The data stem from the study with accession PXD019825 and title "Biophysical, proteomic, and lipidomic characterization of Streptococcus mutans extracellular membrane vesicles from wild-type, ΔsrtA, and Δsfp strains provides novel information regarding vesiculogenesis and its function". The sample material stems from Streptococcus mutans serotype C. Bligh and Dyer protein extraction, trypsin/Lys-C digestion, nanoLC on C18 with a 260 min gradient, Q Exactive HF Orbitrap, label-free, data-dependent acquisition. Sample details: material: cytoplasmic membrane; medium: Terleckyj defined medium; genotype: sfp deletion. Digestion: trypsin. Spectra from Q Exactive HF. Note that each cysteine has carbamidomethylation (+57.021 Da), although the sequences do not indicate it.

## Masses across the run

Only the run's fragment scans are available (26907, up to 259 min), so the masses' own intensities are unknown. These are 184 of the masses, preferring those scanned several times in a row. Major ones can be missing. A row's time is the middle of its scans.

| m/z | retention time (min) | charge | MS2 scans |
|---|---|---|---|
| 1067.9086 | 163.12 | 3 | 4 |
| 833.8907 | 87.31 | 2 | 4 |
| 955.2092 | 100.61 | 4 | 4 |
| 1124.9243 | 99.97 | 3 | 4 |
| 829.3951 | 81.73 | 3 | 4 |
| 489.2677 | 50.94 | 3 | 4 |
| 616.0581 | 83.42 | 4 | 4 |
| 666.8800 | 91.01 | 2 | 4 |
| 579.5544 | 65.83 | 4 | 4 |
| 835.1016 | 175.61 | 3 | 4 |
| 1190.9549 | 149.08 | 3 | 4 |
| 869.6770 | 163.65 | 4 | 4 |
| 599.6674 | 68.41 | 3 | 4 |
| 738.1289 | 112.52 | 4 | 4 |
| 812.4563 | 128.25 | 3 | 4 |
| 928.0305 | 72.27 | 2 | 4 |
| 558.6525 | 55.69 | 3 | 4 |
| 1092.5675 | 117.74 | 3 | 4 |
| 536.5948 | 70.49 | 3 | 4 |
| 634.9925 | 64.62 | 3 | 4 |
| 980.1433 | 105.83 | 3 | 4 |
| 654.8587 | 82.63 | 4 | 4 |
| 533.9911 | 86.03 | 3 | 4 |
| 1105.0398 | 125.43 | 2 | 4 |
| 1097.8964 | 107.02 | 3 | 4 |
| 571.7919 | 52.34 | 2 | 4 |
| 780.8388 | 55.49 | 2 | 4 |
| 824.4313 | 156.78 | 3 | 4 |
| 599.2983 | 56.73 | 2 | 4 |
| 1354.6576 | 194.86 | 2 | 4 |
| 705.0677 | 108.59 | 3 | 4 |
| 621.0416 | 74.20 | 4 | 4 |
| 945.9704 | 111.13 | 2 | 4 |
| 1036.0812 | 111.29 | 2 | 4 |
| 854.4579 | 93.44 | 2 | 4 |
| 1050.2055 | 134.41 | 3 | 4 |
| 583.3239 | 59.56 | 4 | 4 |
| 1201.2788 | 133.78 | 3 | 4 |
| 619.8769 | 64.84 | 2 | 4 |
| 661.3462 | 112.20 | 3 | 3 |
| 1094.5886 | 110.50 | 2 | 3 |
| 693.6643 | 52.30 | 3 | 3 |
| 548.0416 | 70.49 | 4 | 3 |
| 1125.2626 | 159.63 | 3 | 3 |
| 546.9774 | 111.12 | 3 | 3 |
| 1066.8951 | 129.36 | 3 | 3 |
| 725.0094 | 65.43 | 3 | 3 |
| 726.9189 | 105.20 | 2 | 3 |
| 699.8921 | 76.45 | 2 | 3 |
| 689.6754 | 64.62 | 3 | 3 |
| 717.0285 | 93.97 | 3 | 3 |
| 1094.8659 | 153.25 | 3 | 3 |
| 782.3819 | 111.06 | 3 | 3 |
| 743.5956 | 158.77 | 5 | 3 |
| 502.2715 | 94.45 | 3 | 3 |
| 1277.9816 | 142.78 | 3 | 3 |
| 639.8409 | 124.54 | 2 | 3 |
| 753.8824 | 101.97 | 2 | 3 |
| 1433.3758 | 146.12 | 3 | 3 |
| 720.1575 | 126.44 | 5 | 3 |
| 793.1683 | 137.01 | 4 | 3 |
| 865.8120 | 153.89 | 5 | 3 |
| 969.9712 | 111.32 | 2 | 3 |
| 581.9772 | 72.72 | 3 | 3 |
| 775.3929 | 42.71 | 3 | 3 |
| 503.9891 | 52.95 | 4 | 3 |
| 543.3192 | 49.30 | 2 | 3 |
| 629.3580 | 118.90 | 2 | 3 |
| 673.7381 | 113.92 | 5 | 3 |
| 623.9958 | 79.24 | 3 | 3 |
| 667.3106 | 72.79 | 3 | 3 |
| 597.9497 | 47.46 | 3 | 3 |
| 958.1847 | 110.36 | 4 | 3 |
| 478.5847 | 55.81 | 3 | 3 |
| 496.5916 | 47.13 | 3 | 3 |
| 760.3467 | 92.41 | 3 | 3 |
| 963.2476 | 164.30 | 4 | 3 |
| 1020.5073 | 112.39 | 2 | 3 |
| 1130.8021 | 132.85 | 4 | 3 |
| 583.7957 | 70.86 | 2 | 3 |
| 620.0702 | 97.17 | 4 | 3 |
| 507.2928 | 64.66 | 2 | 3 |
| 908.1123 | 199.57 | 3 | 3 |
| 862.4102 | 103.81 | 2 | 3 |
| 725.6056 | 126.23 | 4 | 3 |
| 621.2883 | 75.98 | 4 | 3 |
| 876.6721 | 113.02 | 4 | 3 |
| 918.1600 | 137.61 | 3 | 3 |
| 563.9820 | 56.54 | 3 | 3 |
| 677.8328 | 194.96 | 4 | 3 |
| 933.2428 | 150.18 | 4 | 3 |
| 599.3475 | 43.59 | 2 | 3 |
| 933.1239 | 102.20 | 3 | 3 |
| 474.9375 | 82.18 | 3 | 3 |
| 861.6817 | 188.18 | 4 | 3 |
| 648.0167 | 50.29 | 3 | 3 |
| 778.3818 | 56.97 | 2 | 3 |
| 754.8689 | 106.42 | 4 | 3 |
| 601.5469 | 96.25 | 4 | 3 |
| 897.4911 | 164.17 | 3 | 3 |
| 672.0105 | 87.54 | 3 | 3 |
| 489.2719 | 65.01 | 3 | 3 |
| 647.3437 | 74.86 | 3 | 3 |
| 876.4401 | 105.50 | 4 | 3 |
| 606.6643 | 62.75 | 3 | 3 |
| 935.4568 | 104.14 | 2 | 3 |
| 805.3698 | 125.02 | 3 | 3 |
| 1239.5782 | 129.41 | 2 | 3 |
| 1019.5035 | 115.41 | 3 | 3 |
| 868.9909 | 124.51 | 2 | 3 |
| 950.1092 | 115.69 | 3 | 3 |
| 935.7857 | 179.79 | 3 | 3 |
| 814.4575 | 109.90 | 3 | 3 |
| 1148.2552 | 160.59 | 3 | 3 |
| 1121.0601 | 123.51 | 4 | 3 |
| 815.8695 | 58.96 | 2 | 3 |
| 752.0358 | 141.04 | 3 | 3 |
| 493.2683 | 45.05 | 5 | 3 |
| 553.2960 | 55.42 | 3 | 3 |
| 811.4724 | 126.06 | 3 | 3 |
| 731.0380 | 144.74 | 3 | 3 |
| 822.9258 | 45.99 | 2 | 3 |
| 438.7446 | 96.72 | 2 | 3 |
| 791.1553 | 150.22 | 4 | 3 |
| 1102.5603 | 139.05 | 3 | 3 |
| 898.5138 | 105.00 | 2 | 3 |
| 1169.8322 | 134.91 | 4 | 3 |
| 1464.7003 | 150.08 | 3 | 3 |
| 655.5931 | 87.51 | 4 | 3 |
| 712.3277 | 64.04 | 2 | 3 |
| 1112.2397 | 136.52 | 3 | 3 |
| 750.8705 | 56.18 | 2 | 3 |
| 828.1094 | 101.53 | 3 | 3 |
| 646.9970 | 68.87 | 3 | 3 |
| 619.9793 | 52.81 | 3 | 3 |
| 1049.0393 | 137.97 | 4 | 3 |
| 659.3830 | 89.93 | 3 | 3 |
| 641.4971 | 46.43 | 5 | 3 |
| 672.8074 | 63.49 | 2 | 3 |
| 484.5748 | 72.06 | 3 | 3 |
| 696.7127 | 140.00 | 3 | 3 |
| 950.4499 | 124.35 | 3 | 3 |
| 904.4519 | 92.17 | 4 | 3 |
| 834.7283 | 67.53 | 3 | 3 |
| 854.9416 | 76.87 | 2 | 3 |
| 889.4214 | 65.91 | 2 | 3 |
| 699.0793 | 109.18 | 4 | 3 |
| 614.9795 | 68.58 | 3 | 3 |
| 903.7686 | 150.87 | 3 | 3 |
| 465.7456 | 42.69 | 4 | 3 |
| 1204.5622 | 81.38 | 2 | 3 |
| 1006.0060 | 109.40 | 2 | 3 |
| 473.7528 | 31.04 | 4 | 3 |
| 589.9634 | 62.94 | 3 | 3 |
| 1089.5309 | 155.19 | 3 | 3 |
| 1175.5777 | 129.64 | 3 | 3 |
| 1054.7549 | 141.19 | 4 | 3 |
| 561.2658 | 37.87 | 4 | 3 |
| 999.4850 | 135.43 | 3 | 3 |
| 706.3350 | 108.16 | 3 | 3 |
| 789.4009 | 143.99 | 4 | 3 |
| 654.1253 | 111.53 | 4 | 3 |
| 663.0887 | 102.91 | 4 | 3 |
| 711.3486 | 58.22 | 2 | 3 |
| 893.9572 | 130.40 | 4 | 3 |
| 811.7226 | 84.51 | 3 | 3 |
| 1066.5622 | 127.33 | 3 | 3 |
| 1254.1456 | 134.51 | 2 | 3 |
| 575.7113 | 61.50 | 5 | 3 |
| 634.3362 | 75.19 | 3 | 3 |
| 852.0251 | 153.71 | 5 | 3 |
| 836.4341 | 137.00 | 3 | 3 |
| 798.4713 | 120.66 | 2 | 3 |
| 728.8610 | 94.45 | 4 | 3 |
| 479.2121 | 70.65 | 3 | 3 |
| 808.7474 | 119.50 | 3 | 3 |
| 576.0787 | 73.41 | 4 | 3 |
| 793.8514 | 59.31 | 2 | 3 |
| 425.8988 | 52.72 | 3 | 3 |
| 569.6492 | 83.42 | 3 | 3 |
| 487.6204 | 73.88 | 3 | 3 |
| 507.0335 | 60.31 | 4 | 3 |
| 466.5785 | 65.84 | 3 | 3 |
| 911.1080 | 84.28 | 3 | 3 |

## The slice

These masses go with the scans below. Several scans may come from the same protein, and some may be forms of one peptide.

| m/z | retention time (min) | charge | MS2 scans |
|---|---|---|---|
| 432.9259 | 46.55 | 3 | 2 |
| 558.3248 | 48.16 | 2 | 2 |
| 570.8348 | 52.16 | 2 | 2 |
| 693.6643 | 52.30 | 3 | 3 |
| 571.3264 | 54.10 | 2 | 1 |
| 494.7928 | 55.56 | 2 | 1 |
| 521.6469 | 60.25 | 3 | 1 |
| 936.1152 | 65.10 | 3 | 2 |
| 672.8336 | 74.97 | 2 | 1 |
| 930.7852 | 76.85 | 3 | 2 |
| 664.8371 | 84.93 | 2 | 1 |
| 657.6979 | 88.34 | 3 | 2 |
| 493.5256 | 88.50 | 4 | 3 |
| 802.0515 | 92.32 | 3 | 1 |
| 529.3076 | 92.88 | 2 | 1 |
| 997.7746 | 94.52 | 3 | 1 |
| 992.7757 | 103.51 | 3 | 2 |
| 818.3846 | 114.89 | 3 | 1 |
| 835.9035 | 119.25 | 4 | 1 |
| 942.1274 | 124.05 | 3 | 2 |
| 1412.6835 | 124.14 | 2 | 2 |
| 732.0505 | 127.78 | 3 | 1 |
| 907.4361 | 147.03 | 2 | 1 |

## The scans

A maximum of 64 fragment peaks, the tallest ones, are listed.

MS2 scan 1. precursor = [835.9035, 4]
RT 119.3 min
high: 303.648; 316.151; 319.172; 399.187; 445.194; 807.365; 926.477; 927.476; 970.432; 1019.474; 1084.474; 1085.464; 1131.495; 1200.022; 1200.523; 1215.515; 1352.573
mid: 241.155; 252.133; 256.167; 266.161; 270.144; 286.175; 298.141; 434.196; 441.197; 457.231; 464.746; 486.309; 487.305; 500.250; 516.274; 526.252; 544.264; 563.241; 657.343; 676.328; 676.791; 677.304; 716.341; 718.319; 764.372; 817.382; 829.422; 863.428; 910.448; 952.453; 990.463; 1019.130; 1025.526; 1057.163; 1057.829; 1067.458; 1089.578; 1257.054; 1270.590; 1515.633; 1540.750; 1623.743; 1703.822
Possible sequences:
#1 TALSDIEVIHKDVEGAFYHMNYMLEDGSR, probability 0.90
From: Valine--tRNA ligase (valS, Q8DSL1)
Marked peaks: 319.172: y3; 434.196: y4; 563.241: y5; 676.328: y6; 807.365: y7; 970.432: y8; 1084.474: y9; 1215.515: y10; 1352.573: y11; 676.791: y11(2+); 1515.633: y12; 1067.458: y18(2+); 1131.495: y19(2+); 1200.022: y20(2+); 1019.130: y26(3+); 286.175: b3; 829.422: b8; 298.141: int. LSD-H2O; 316.151: int. LSD; 445.194: int. SDIE; 457.231: int. DIEV; 1200.523: y20(2+)+i

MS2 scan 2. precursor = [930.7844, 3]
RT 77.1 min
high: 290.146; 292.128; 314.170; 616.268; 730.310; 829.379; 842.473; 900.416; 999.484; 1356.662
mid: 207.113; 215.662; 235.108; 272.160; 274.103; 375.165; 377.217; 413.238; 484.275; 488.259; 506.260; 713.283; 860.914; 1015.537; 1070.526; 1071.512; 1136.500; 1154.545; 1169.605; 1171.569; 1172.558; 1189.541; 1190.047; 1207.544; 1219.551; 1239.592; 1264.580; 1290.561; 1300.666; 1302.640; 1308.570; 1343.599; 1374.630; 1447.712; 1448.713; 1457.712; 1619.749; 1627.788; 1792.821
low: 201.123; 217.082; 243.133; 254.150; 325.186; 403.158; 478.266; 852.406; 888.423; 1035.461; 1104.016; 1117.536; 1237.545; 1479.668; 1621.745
Possible sequences:
#1 ALEVATTRPETMFGDTAVAVNPNDDR, probability 0.99
From: Valine--tRNA ligase (valS, Q8DSL1)
Marked peaks: 290.146: y2; 616.268: y5; 730.310: y6; 829.379: y7; 900.416: y8; 999.484: y9; 1070.526: y10; 1171.569: y11; 1189.541: y22(2+); 314.170: b3; 413.238: b4; 484.275: b5; 842.473: b8; 1169.605: b11; 1300.666: b12; 1447.712: b13; 860.914: b16(2+); 713.283: y6-NH3; 1154.545: y11-NH3; 852.406: b16-NH3(2+); 217.082: int. DT; 243.133: int. LE; 254.150: int. VAT-H2O; 272.160: int. VAT; 274.103: int. GDT; 1190.047: y22(2+)+i; 1448.713: b13+i

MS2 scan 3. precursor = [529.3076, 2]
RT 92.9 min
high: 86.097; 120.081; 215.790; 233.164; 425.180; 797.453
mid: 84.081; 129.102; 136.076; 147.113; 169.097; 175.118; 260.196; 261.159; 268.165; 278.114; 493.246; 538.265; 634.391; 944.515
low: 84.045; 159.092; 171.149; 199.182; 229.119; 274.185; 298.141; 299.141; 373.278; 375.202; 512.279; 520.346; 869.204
Possible sequences:
#1 LFYNFLIK, probability 0.99
From: Dienelactone hydrolase family protein (IGS65_000375, A0AAX1K3P4)
Marked peaks: 147.113: y1; 260.196: y2; 373.278: y3; 520.346: y4; 634.391: y5; 797.453: y6; 944.515: y7; 261.159: b2; 538.265: b4; 129.102: y1-H2O; 233.164: a2; 278.114: int. YN; 375.202: int. NFL; 425.180: int. FYN; 84.081: K-NH3 immonium; 86.097: L/I immonium; 120.081: F immonium; 136.076: Y immonium

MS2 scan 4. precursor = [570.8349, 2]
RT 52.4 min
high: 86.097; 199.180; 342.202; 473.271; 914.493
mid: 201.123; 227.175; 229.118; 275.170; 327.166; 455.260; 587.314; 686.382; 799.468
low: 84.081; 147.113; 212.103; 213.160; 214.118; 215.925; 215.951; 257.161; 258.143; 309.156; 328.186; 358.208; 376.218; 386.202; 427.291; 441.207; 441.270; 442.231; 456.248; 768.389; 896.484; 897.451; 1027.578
Possible sequences:
#1 LIDIVNPTQK, probability 0.99
From: Small ribosomal subunit protein uS10 (rpsJ, P48853)
Marked peaks: 147.113: y1; 275.170: y2; 376.218: y3; 473.271: y4; 587.314: y5; 686.382: y6; 799.468: y7; 914.493: y8; 1027.578: y9; 227.175: b2; 342.202: b3; 257.161: y2-H2O; 258.143: y2-NH3; 358.208: y3-H2O; 455.260: y4-H2O; 456.248: y4-NH3; 896.484: y8-H2O; 199.180: a2; 201.123: int. ID-CO; 212.103: int. NP; 213.160: int. IV; 214.118: int. VN; 229.118: int. ID; 309.156: int. PTQ-H2O; 327.166: int. PTQ; 328.186: int. DIV; 441.207: int. NPTQ; 441.270: int. IDIV; 442.231: int. DIVN; 84.081: K-NH3 immonium; 86.097: L/I immonium

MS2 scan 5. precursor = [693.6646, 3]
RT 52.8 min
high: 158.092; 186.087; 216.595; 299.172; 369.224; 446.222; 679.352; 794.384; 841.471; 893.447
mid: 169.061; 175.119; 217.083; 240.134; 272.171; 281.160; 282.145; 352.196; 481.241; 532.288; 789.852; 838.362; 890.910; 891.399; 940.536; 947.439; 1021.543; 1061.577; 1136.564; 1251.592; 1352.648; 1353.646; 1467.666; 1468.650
Possible sequences:
#1 NAIANQDTDDKVDFYPPR, probability 0.99
From: Valine--tRNA ligase (valS, Q8DSL1)
Marked peaks: 175.119: y1; 272.171: y2; 369.224: y3; 532.288: y4; 679.352: y5; 794.384: y6; 893.447: y7; 1021.543: y8; 1136.564: y9; 1251.592: y10; 1352.648: y11; 1467.666: y12; 890.910: y15(2+); 947.439: y16(2+); 186.087: b2; 299.172: b3; 789.852: y13-NH3(2+); 169.061: b2-NH3; 281.160: b3-H2O; 282.145: b3-NH3; 352.196: b4-H2O; 158.092: a2; 217.083: int. DT; 1353.646: y11+i

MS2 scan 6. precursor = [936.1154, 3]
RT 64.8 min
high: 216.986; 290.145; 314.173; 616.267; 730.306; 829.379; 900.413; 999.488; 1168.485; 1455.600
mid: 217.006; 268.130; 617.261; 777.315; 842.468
Against scan 2, this peptide measures about 15.99 Da heavier. Shared peaks include that scan's b3, b8, y2, y5, y6, y7, y8 and y9.
Possible sequences:
#1 ALEVATTRPETM(ox)FGDTAVAVNPNDDR, probability 0.90
From: Valine--tRNA ligase (valS, Q8DSL1)
Marked peaks: 290.145: y2; 616.267: y5; 730.306: y6; 829.379: y7; 900.413: y8; 999.488: y9; 314.173: b3; 842.468: b8

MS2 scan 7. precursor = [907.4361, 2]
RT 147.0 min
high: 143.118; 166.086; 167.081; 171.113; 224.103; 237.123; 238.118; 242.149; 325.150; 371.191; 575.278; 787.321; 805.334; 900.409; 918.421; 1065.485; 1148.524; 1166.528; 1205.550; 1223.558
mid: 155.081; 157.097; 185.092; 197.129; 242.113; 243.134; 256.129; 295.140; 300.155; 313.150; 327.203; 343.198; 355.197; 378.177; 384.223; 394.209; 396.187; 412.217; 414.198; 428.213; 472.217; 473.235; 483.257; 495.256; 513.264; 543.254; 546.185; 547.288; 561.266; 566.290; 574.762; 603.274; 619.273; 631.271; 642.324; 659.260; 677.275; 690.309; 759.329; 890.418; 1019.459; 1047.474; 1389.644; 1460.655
Possible sequences:
#1 AGLEGFDDIFTGPSAVAF, probability 0.99
From: Large ribosomal subunit protein uL10 (rplJ, Q8DUH2)
Marked peaks: 166.086: y1; 237.123: y2; 242.149: b3; 371.191: b4; 428.213: b5; 575.278: b6; 690.309: b7; 805.334: b8; 918.421: b9; 1065.485: b10; 1166.528: b11; 1223.558: b12; 787.321: b8-H2O; 900.409: b9-H2O; 1047.474: b10-H2O; 1148.524: b11-H2O; 1205.550: b12-H2O; 1460.655: b15-H2O; 343.198: a4; 547.288: a6; 890.418: a9; 143.118: int. GL-CO; 155.081: int. GP; 157.097: int. PS-CO; 167.081: int. PS-H2O; 171.113: int. GL; 185.092: int. PS; 224.103: int. GPS-H2O; 238.118: int. TGP-H2O; 242.113: int. GPS; 243.134: int. LE; 256.129: int. TGP; 300.155: int. GLE; 313.150: int. GPSA; 355.197: int. PSAV

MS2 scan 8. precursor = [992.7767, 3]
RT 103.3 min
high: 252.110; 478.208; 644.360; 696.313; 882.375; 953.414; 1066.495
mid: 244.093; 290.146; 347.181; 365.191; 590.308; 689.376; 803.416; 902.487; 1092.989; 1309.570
Possible sequences:
#1 HNLPQVNVMNDDGTMNELAGEFAGMDR with an M+1 precursor, probability 0.90
From: Valine--tRNA ligase (valS, Q8DSL1)
Marked peaks: 290.146: y2; 478.208: y4; 696.313: y6; 882.375: y8; 953.414: y9; 1066.495: y10; 1309.570: y12; 252.110: b2; 365.191: b3; 590.308: b5; 689.376: b6; 803.416: b7; 902.487: b8; 347.181: b3-H2O; 244.093: int. NE

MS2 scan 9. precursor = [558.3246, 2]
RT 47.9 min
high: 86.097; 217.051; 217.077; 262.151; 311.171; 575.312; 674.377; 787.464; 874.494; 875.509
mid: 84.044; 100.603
Possible sequences:
#1 AAVSIVVVDSR, probability 0.99
From: Large ribosomal subunit protein uL10 (rplJ, Q8DUH2)
Marked peaks: 262.151: y2; 575.312: y5; 674.377: y6; 787.464: y7; 874.494: y8; 311.171: b4-H2O; 86.097: L/I immonium

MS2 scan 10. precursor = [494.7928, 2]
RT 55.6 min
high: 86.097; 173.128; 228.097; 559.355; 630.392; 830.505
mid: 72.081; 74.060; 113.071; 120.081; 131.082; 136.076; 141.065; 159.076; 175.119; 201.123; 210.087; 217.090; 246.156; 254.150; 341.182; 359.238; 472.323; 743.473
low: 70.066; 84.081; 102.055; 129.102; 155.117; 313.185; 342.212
Possible sequences:
#1 GTSLASIIAR, probability 0.99
From: Tryptophan synthase alpha chain (trpA, A0AAX1JZM6)
Marked peaks: 175.119: y1; 246.156: y2; 359.238: y3; 472.323: y4; 559.355: y5; 630.392: y6; 743.473: y7; 830.505: y8; 159.076: b2; 342.212: y3-NH3; 141.065: b2-H2O; 228.097: b3-H2O; 341.182: b4-H2O; 131.082: a2; 173.128: int. SL-CO; 201.123: int. SL; 74.060: T immonium; 86.097: L/I immonium

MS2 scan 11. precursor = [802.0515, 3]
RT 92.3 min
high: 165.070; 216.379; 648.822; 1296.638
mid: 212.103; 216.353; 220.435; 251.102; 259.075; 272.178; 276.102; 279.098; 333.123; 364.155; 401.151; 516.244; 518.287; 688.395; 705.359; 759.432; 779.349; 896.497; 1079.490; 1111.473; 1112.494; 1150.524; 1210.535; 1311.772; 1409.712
Possible sequences:
#1 M(ox)QGFDTLWLPGMDHAGIATQAK, probability 0.90
From: Valine--tRNA ligase (valS, Q8DSL1)
Marked peaks: 518.287: y5; 688.395: y7; 759.432: y8; 896.497: y9; 1296.638: y13; 648.822: y13(2+); 1409.712: y14; 705.359: y14(2+); 276.102: b2; 333.123: b3; 212.103: b2-CH4SO; 259.075: b2-NH3; 401.151: int. PGMD; 516.244: int. DTLW

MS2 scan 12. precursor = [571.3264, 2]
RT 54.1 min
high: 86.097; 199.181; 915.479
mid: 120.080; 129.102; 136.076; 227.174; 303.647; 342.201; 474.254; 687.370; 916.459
Compared with scan 4, this peptide measures about 0.98 Da heavier. Recurring here: that scan's b2 and b3. Moved by the same mass: that scan's y4 to 474.254, y6 to 687.370, y8 to 915.479.
Possible sequences:
#1 LIDIVNPTQ(deam)K, probability 0.80
From: Small ribosomal subunit protein uS10 (rpsJ, P48853), if the peptide is right
Marked peaks: 474.254: y4; 687.370: y6; 915.479: y8; 227.174: b2; 342.201: b3; 129.102: y1-H2O; 199.181: a2; 86.097: L/I immonium

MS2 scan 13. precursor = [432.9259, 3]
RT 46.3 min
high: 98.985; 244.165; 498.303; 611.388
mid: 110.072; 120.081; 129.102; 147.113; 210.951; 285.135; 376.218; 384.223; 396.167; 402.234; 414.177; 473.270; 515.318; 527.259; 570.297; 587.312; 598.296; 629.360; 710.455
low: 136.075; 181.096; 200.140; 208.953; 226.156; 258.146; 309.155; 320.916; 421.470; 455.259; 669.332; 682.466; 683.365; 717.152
Against scan 4, this peptide measures about 156.10 Da heavier. Recurring here: that scan's y1, y3, y4 and y5. Shifted by that mass: that scan's b3 to 498.303 (b4 here).
Possible sequences:
#1 RLIDIVNPTQK, probability 0.99
From: Small ribosomal subunit protein uS10 (rpsJ, P48853)
Marked peaks: 147.113: y1; 376.218: y3; 473.270: y4; 587.312: y5; 498.303: b4; 611.388: b5; 710.455: b6; 129.102: y1-H2O; 258.146: y2-NH3; 455.259: y4-H2O
Apparently also in the isolation window: HFELAANIGTPK [z=3] - 244.165: y2; 285.135: b2; 402.234: y4; 414.177: b3; 515.318: y5; 527.259: b4; 598.296: b5; 629.360: y6; 669.332: b6

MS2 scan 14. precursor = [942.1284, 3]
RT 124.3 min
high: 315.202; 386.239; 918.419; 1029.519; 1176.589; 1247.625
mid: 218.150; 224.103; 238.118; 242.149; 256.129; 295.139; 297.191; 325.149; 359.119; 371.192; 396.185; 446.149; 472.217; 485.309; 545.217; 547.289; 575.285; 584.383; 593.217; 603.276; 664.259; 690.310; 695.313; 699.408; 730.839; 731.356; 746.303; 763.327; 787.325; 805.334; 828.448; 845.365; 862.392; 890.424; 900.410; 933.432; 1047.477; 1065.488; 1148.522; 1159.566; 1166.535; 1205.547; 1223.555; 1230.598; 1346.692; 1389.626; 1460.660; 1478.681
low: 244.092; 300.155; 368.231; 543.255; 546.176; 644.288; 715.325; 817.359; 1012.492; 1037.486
Compared with scan 7, this peptide measures about 1010.51 Da heavier. Recurring here: scan 7's b4, b6, b7, b8, b9, b10, b11 and b12. Shifted by that mass: scan 7's y1 to 1176.589 (y11 here), y2 to 1247.625 (y12 here).
Possible sequences:
#1 AGLEGFDDIFTGPSAVAFSNEDVVAPAK, probability 0.99
From: Large ribosomal subunit protein uL10 (rplJ, Q8DUH2)
Marked peaks: 218.150: y2; 315.202: y3; 386.239: y4; 485.309: y5; 699.408: y7; 828.448: y8; 1029.519: y10; 1176.589: y11; 1247.625: y12; 1346.692: y13; 242.149: b3; 371.192: b4; 575.285: b6; 690.310: b7; 805.334: b8; 918.419: b9; 1065.488: b10; 1166.535: b11; 1223.555: b12; 1478.681: b15; 297.191: y3-H2O; 368.231: y4-H2O; 1012.492: y10-NH3; 1159.566: y11-NH3; 1230.598: y12-NH3; 787.325: b8-H2O; 900.410: b9-H2O; 1047.477: b10-H2O; 1148.522: b11-H2O; 1205.547: b12-H2O; 1389.626: b14-H2O; 1460.660: b15-H2O; 547.289: a6; 890.424: a9; 1037.486: a10; 238.118: int. TGP-H2O; 244.092: int. NE; 256.129: int. TGP; 300.155: int. GLE; 359.119: int. NED; 446.149: int. SNED

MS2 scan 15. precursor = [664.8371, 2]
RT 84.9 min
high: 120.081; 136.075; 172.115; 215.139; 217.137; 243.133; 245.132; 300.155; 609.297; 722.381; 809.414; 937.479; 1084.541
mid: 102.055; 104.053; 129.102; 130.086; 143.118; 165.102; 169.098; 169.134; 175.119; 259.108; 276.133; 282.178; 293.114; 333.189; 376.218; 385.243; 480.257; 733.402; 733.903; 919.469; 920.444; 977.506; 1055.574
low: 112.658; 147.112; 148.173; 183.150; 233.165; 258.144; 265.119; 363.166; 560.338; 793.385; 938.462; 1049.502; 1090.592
Possible sequences:
#1 MIFQSLEFTGR, probability 0.99
From: a variant or close relative of Valine--tRNA ligase (valS, Q8DSL1)
Marked peaks: 175.119: y1; 333.189: y3; 480.257: y4; 609.297: y5; 722.381: y6; 809.414: y7; 937.479: y8; 1084.541: y9; 245.132: b2; 919.469: y8-H2O; 920.444: y8-NH3; 217.137: a2; 215.139: int. LE-CO; 243.133: int. LE; 276.133: int. FQ; 363.166: int. FQS; 102.055: E immonium; 104.053: M immonium; 120.081: F immonium

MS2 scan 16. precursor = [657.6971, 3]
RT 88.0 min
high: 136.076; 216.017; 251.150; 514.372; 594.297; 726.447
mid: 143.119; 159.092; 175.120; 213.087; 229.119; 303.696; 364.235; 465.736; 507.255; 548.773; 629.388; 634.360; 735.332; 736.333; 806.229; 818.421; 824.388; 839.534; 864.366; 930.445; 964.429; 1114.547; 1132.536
Possible sequences:
#1 LHLGHAWDTTLPDIIIR, probability 0.99
From: Valine--tRNA ligase (valS, Q8DSL1)
Marked peaks: 175.120: y1; 514.372: y4; 629.388: y5; 726.447: y6; 839.534: y7; 251.150: b2; 364.235: b3; 930.445: b8; 465.736: b8(2+); 1132.536: b10; 507.255: b9-H2O(2+); 1114.547: b10-H2O; 213.087: int. PD; 229.119: int. DI; 159.092: W immonium

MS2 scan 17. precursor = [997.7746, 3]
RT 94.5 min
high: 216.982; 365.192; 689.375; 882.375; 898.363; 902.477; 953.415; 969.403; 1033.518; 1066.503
Possible sequences:
#1 HNLPQVNVMNDDGTM(ox)NELAGEFAGMDR, probability 0.85
From: Valine--tRNA ligase (valS, Q8DSL1)
Marked peaks: 882.375: y8; 953.415: y9; 1066.503: y10; 365.192: b3; 689.375: b6; 902.477: b8; 1033.518: b9

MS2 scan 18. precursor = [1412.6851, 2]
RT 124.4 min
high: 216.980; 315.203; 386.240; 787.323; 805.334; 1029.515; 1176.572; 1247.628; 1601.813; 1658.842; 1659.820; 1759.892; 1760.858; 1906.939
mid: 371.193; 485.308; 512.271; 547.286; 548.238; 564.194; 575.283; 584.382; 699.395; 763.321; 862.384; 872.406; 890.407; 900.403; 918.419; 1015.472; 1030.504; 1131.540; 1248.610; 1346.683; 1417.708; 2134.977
Same neutral mass as scan 14, at another charge and at about the same time. Shared peaks include scan 14's y3, y4, y5, y7, y10, y11, y12 and y13.
Possible sequences:
#1 AGLEGFDDIFTGPSAVAFSNEDVVAPAK, probability 0.99
From: Large ribosomal subunit protein uL10 (rplJ, Q8DUH2)
Marked peaks: 315.203: y3; 386.240: y4; 485.308: y5; 584.382: y6; 699.395: y7; 1029.515: y10; 1176.572: y11; 1247.628: y12; 1346.683: y13; 1601.813: y16; 1658.842: y17; 1759.892: y18; 1906.939: y19; 371.193: b4; 575.283: b6; 805.334: b8; 918.419: b9; 787.323: b8-H2O; 900.403: b9-H2O; 547.286: a6

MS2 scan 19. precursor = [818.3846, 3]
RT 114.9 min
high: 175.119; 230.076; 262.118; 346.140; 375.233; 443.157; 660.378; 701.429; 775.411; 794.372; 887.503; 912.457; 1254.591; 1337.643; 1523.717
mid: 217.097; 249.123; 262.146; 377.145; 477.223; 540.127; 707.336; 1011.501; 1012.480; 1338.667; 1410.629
Possible sequences:
#1 FNDTFLQWM(ox)ENVHDWVISR, probability 0.99
From: Valine--tRNA ligase (valS, Q8DSL1)
Marked peaks: 175.119: y1; 262.146: y2; 375.233: y3; 660.378: y5; 775.411: y6; 912.457: y7; 794.372: y12(2+); 262.118: b2; 377.145: b3; 230.076: int. ND; 249.123: int. TF

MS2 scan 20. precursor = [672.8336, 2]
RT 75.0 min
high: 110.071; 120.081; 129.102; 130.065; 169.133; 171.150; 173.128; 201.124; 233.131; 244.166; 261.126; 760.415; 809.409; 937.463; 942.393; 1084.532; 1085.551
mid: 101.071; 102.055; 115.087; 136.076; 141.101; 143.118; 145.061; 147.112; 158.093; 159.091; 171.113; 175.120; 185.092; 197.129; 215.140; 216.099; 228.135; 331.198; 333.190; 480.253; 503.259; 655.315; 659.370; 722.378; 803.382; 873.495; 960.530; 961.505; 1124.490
Against scan 15, this peptide measures about 15.99 Da heavier. Shared peaks include that scan's y1, y3, y4, y6, y7, y8 and y9. Shifted by that mass: that scan's b2 to 261.126.
Possible sequences:
#1 M(ox)IFQSLEFTGR, probability 0.99
From: a variant or close relative of Valine--tRNA ligase (valS, Q8DSL1)
Marked peaks: 175.120: y1; 333.190: y3; 480.253: y4; 722.378: y6; 809.409: y7; 937.463: y8; 1084.532: y9; 261.126: b2; 158.093: y1-NH3; 197.129: b2-CH4SO; 233.131: a2; 101.071: Q immonium; 102.055: E immonium; 120.081: F immonium

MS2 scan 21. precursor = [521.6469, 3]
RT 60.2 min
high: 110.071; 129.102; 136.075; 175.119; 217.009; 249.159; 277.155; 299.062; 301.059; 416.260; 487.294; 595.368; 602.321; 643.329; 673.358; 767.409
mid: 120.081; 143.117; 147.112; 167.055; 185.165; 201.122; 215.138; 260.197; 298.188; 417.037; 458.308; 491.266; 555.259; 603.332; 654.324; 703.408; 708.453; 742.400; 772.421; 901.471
Possible sequences:
#1 RPFQNVLIHGLIR, probability 0.99
From: Valine--tRNA ligase (valS, Q8DSL1)
Marked peaks: 175.119: y1; 458.308: y4; 595.368: y5; 298.188: y5(2+); 708.453: y6; 643.329: b5; 742.400: b6; 110.071: H immonium; 120.081: F immonium

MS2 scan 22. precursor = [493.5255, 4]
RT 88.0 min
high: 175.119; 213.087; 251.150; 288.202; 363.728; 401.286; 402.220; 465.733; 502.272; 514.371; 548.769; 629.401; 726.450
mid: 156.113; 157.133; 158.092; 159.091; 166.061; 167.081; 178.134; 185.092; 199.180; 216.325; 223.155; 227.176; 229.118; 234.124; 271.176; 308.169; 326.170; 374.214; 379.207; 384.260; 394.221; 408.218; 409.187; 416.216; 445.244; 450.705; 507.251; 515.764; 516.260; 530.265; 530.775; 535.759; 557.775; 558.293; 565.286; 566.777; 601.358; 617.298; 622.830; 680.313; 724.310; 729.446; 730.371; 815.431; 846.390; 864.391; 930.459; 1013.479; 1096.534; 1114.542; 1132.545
Same neutral mass as scan 16, at another charge and at about the same time. Shared peaks include scan 16's b2, b8, b8(2+), b10, y1, y4, y5 and y6.
Possible sequences:
#1 LHLGHAWDTTLPDIIIR, probability 0.99
From: Valine--tRNA ligase (valS, Q8DSL1)
Marked peaks: 175.119: y1; 288.202: y2; 401.286: y3; 514.371: y4; 629.401: y5; 726.450: y6; 363.728: y6(2+); 251.150: b2; 815.431: b7; 408.218: b7(2+); 930.459: b8; 465.733: b8(2+); 516.260: b9(2+); 1132.545: b10; 566.777: b10(2+); 158.092: y1-NH3; 271.176: y2-NH3; 384.260: y3-NH3; 507.251: b9-H2O(2+); 1114.542: b10-H2O; 557.775: b10-H2O(2+); 223.155: a2; 185.092: int. PD-CO; 199.180: int. II-CO; 213.087: int. PD; 227.176: int. II; 229.118: int. DI; 308.169: int. HLG; 326.170: int. LPD; 379.207: int. LGHA; 159.091: W immonium

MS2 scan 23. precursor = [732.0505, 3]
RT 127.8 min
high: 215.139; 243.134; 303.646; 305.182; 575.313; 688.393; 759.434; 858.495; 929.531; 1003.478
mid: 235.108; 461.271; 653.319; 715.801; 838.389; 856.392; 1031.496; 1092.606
Possible sequences:
#1 ELIEDAQGFVYAVAINGVTGK, probability 0.99
From: Tryptophan synthase alpha chain (trpA, A0AAX1JZM6)
Marked peaks: 305.182: y3; 461.271: y5; 575.313: y6; 688.393: y7; 759.434: y8; 858.495: y9; 929.531: y10; 1092.606: y11; 243.134: b2; 856.392: b8; 1003.478: b9; 653.319: b6-H2O; 838.389: b8-H2O; 215.139: a2; 235.108: int. YA

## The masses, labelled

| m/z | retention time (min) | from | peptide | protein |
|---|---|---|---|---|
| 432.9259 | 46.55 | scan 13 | RLIDIVNPTQK | rpsJ |
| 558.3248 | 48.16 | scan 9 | AAVSIVVVDSR | rplJ |
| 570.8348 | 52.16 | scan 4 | LIDIVNPTQK | rpsJ |
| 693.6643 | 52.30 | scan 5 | NAIANQDTDDKVDFYPPR | valS |
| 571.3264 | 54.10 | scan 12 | LIDIVNPTQ(deam)K (uncertain) | rpsJ, if the peptide is right |
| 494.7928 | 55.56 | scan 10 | GTSLASIIAR | trpA |
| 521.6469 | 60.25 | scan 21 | RPFQNVLIHGLIR | valS |
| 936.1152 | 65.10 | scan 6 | ALEVATTRPETM(ox)FGDTAVAVNPNDDR | valS |
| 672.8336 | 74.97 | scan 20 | M(ox)IFQSLEFTGR | a variant or close relative of valS |
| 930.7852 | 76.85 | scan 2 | ALEVATTRPETMFGDTAVAVNPNDDR | valS |
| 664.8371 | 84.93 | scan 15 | MIFQSLEFTGR | a variant or close relative of valS |
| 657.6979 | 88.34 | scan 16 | LHLGHAWDTTLPDIIIR | valS |
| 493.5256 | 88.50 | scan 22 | LHLGHAWDTTLPDIIIR | valS |
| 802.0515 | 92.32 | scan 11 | M(ox)QGFDTLWLPGMDHAGIATQAK | valS |
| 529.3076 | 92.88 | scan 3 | LFYNFLIK | Dienelactone hydrolase family protein (A0AAX1K3P4) |
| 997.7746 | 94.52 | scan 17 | HNLPQVNVMNDDGTM(ox)NELAGEFAGMDR | valS |
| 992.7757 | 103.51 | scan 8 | HNLPQVNVMNDDGTMNELAGEFAGMDR with an M+1 precursor | valS |
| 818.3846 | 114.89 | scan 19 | FNDTFLQWM(ox)ENVHDWVISR | valS |
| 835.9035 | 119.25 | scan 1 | TALSDIEVIHKDVEGAFYHMNYMLEDGSR | valS |
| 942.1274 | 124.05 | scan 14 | AGLEGFDDIFTGPSAVAFSNEDVVAPAK | rplJ |
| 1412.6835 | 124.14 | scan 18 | AGLEGFDDIFTGPSAVAFSNEDVVAPAK | rplJ |
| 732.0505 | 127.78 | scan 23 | ELIEDAQGFVYAVAINGVTGK | trpA |
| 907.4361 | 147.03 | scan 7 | AGLEGFDDIFTGPSAVAF | rplJ |

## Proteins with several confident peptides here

- Scans 1, 2, 5, 6, 8, 11, 15, 16, 17, 19, 20, 21 and 22: 9 peptides of Valine--tRNA ligase (valS, Q8DSL1) or of its close relatives.
- Scans 4 and 13: 2 peptides of Small ribosomal subunit protein uS10 (rpsJ, P48853). These scans cover residues 72-82 of its 102 residues. Scan 12 may belong here too.
- Scans 7, 9, 14 and 18: 3 peptides of Large ribosomal subunit protein uL10 (rplJ, Q8DUH2). These scans cover residues 22-32 and 68-95 of its 167 residues.
- Scans 10 and 23: 2 peptides of Tryptophan synthase alpha chain (trpA, A0AAX1JZM6). These scans cover residues 78-87 and 165-185 of its 260 residues.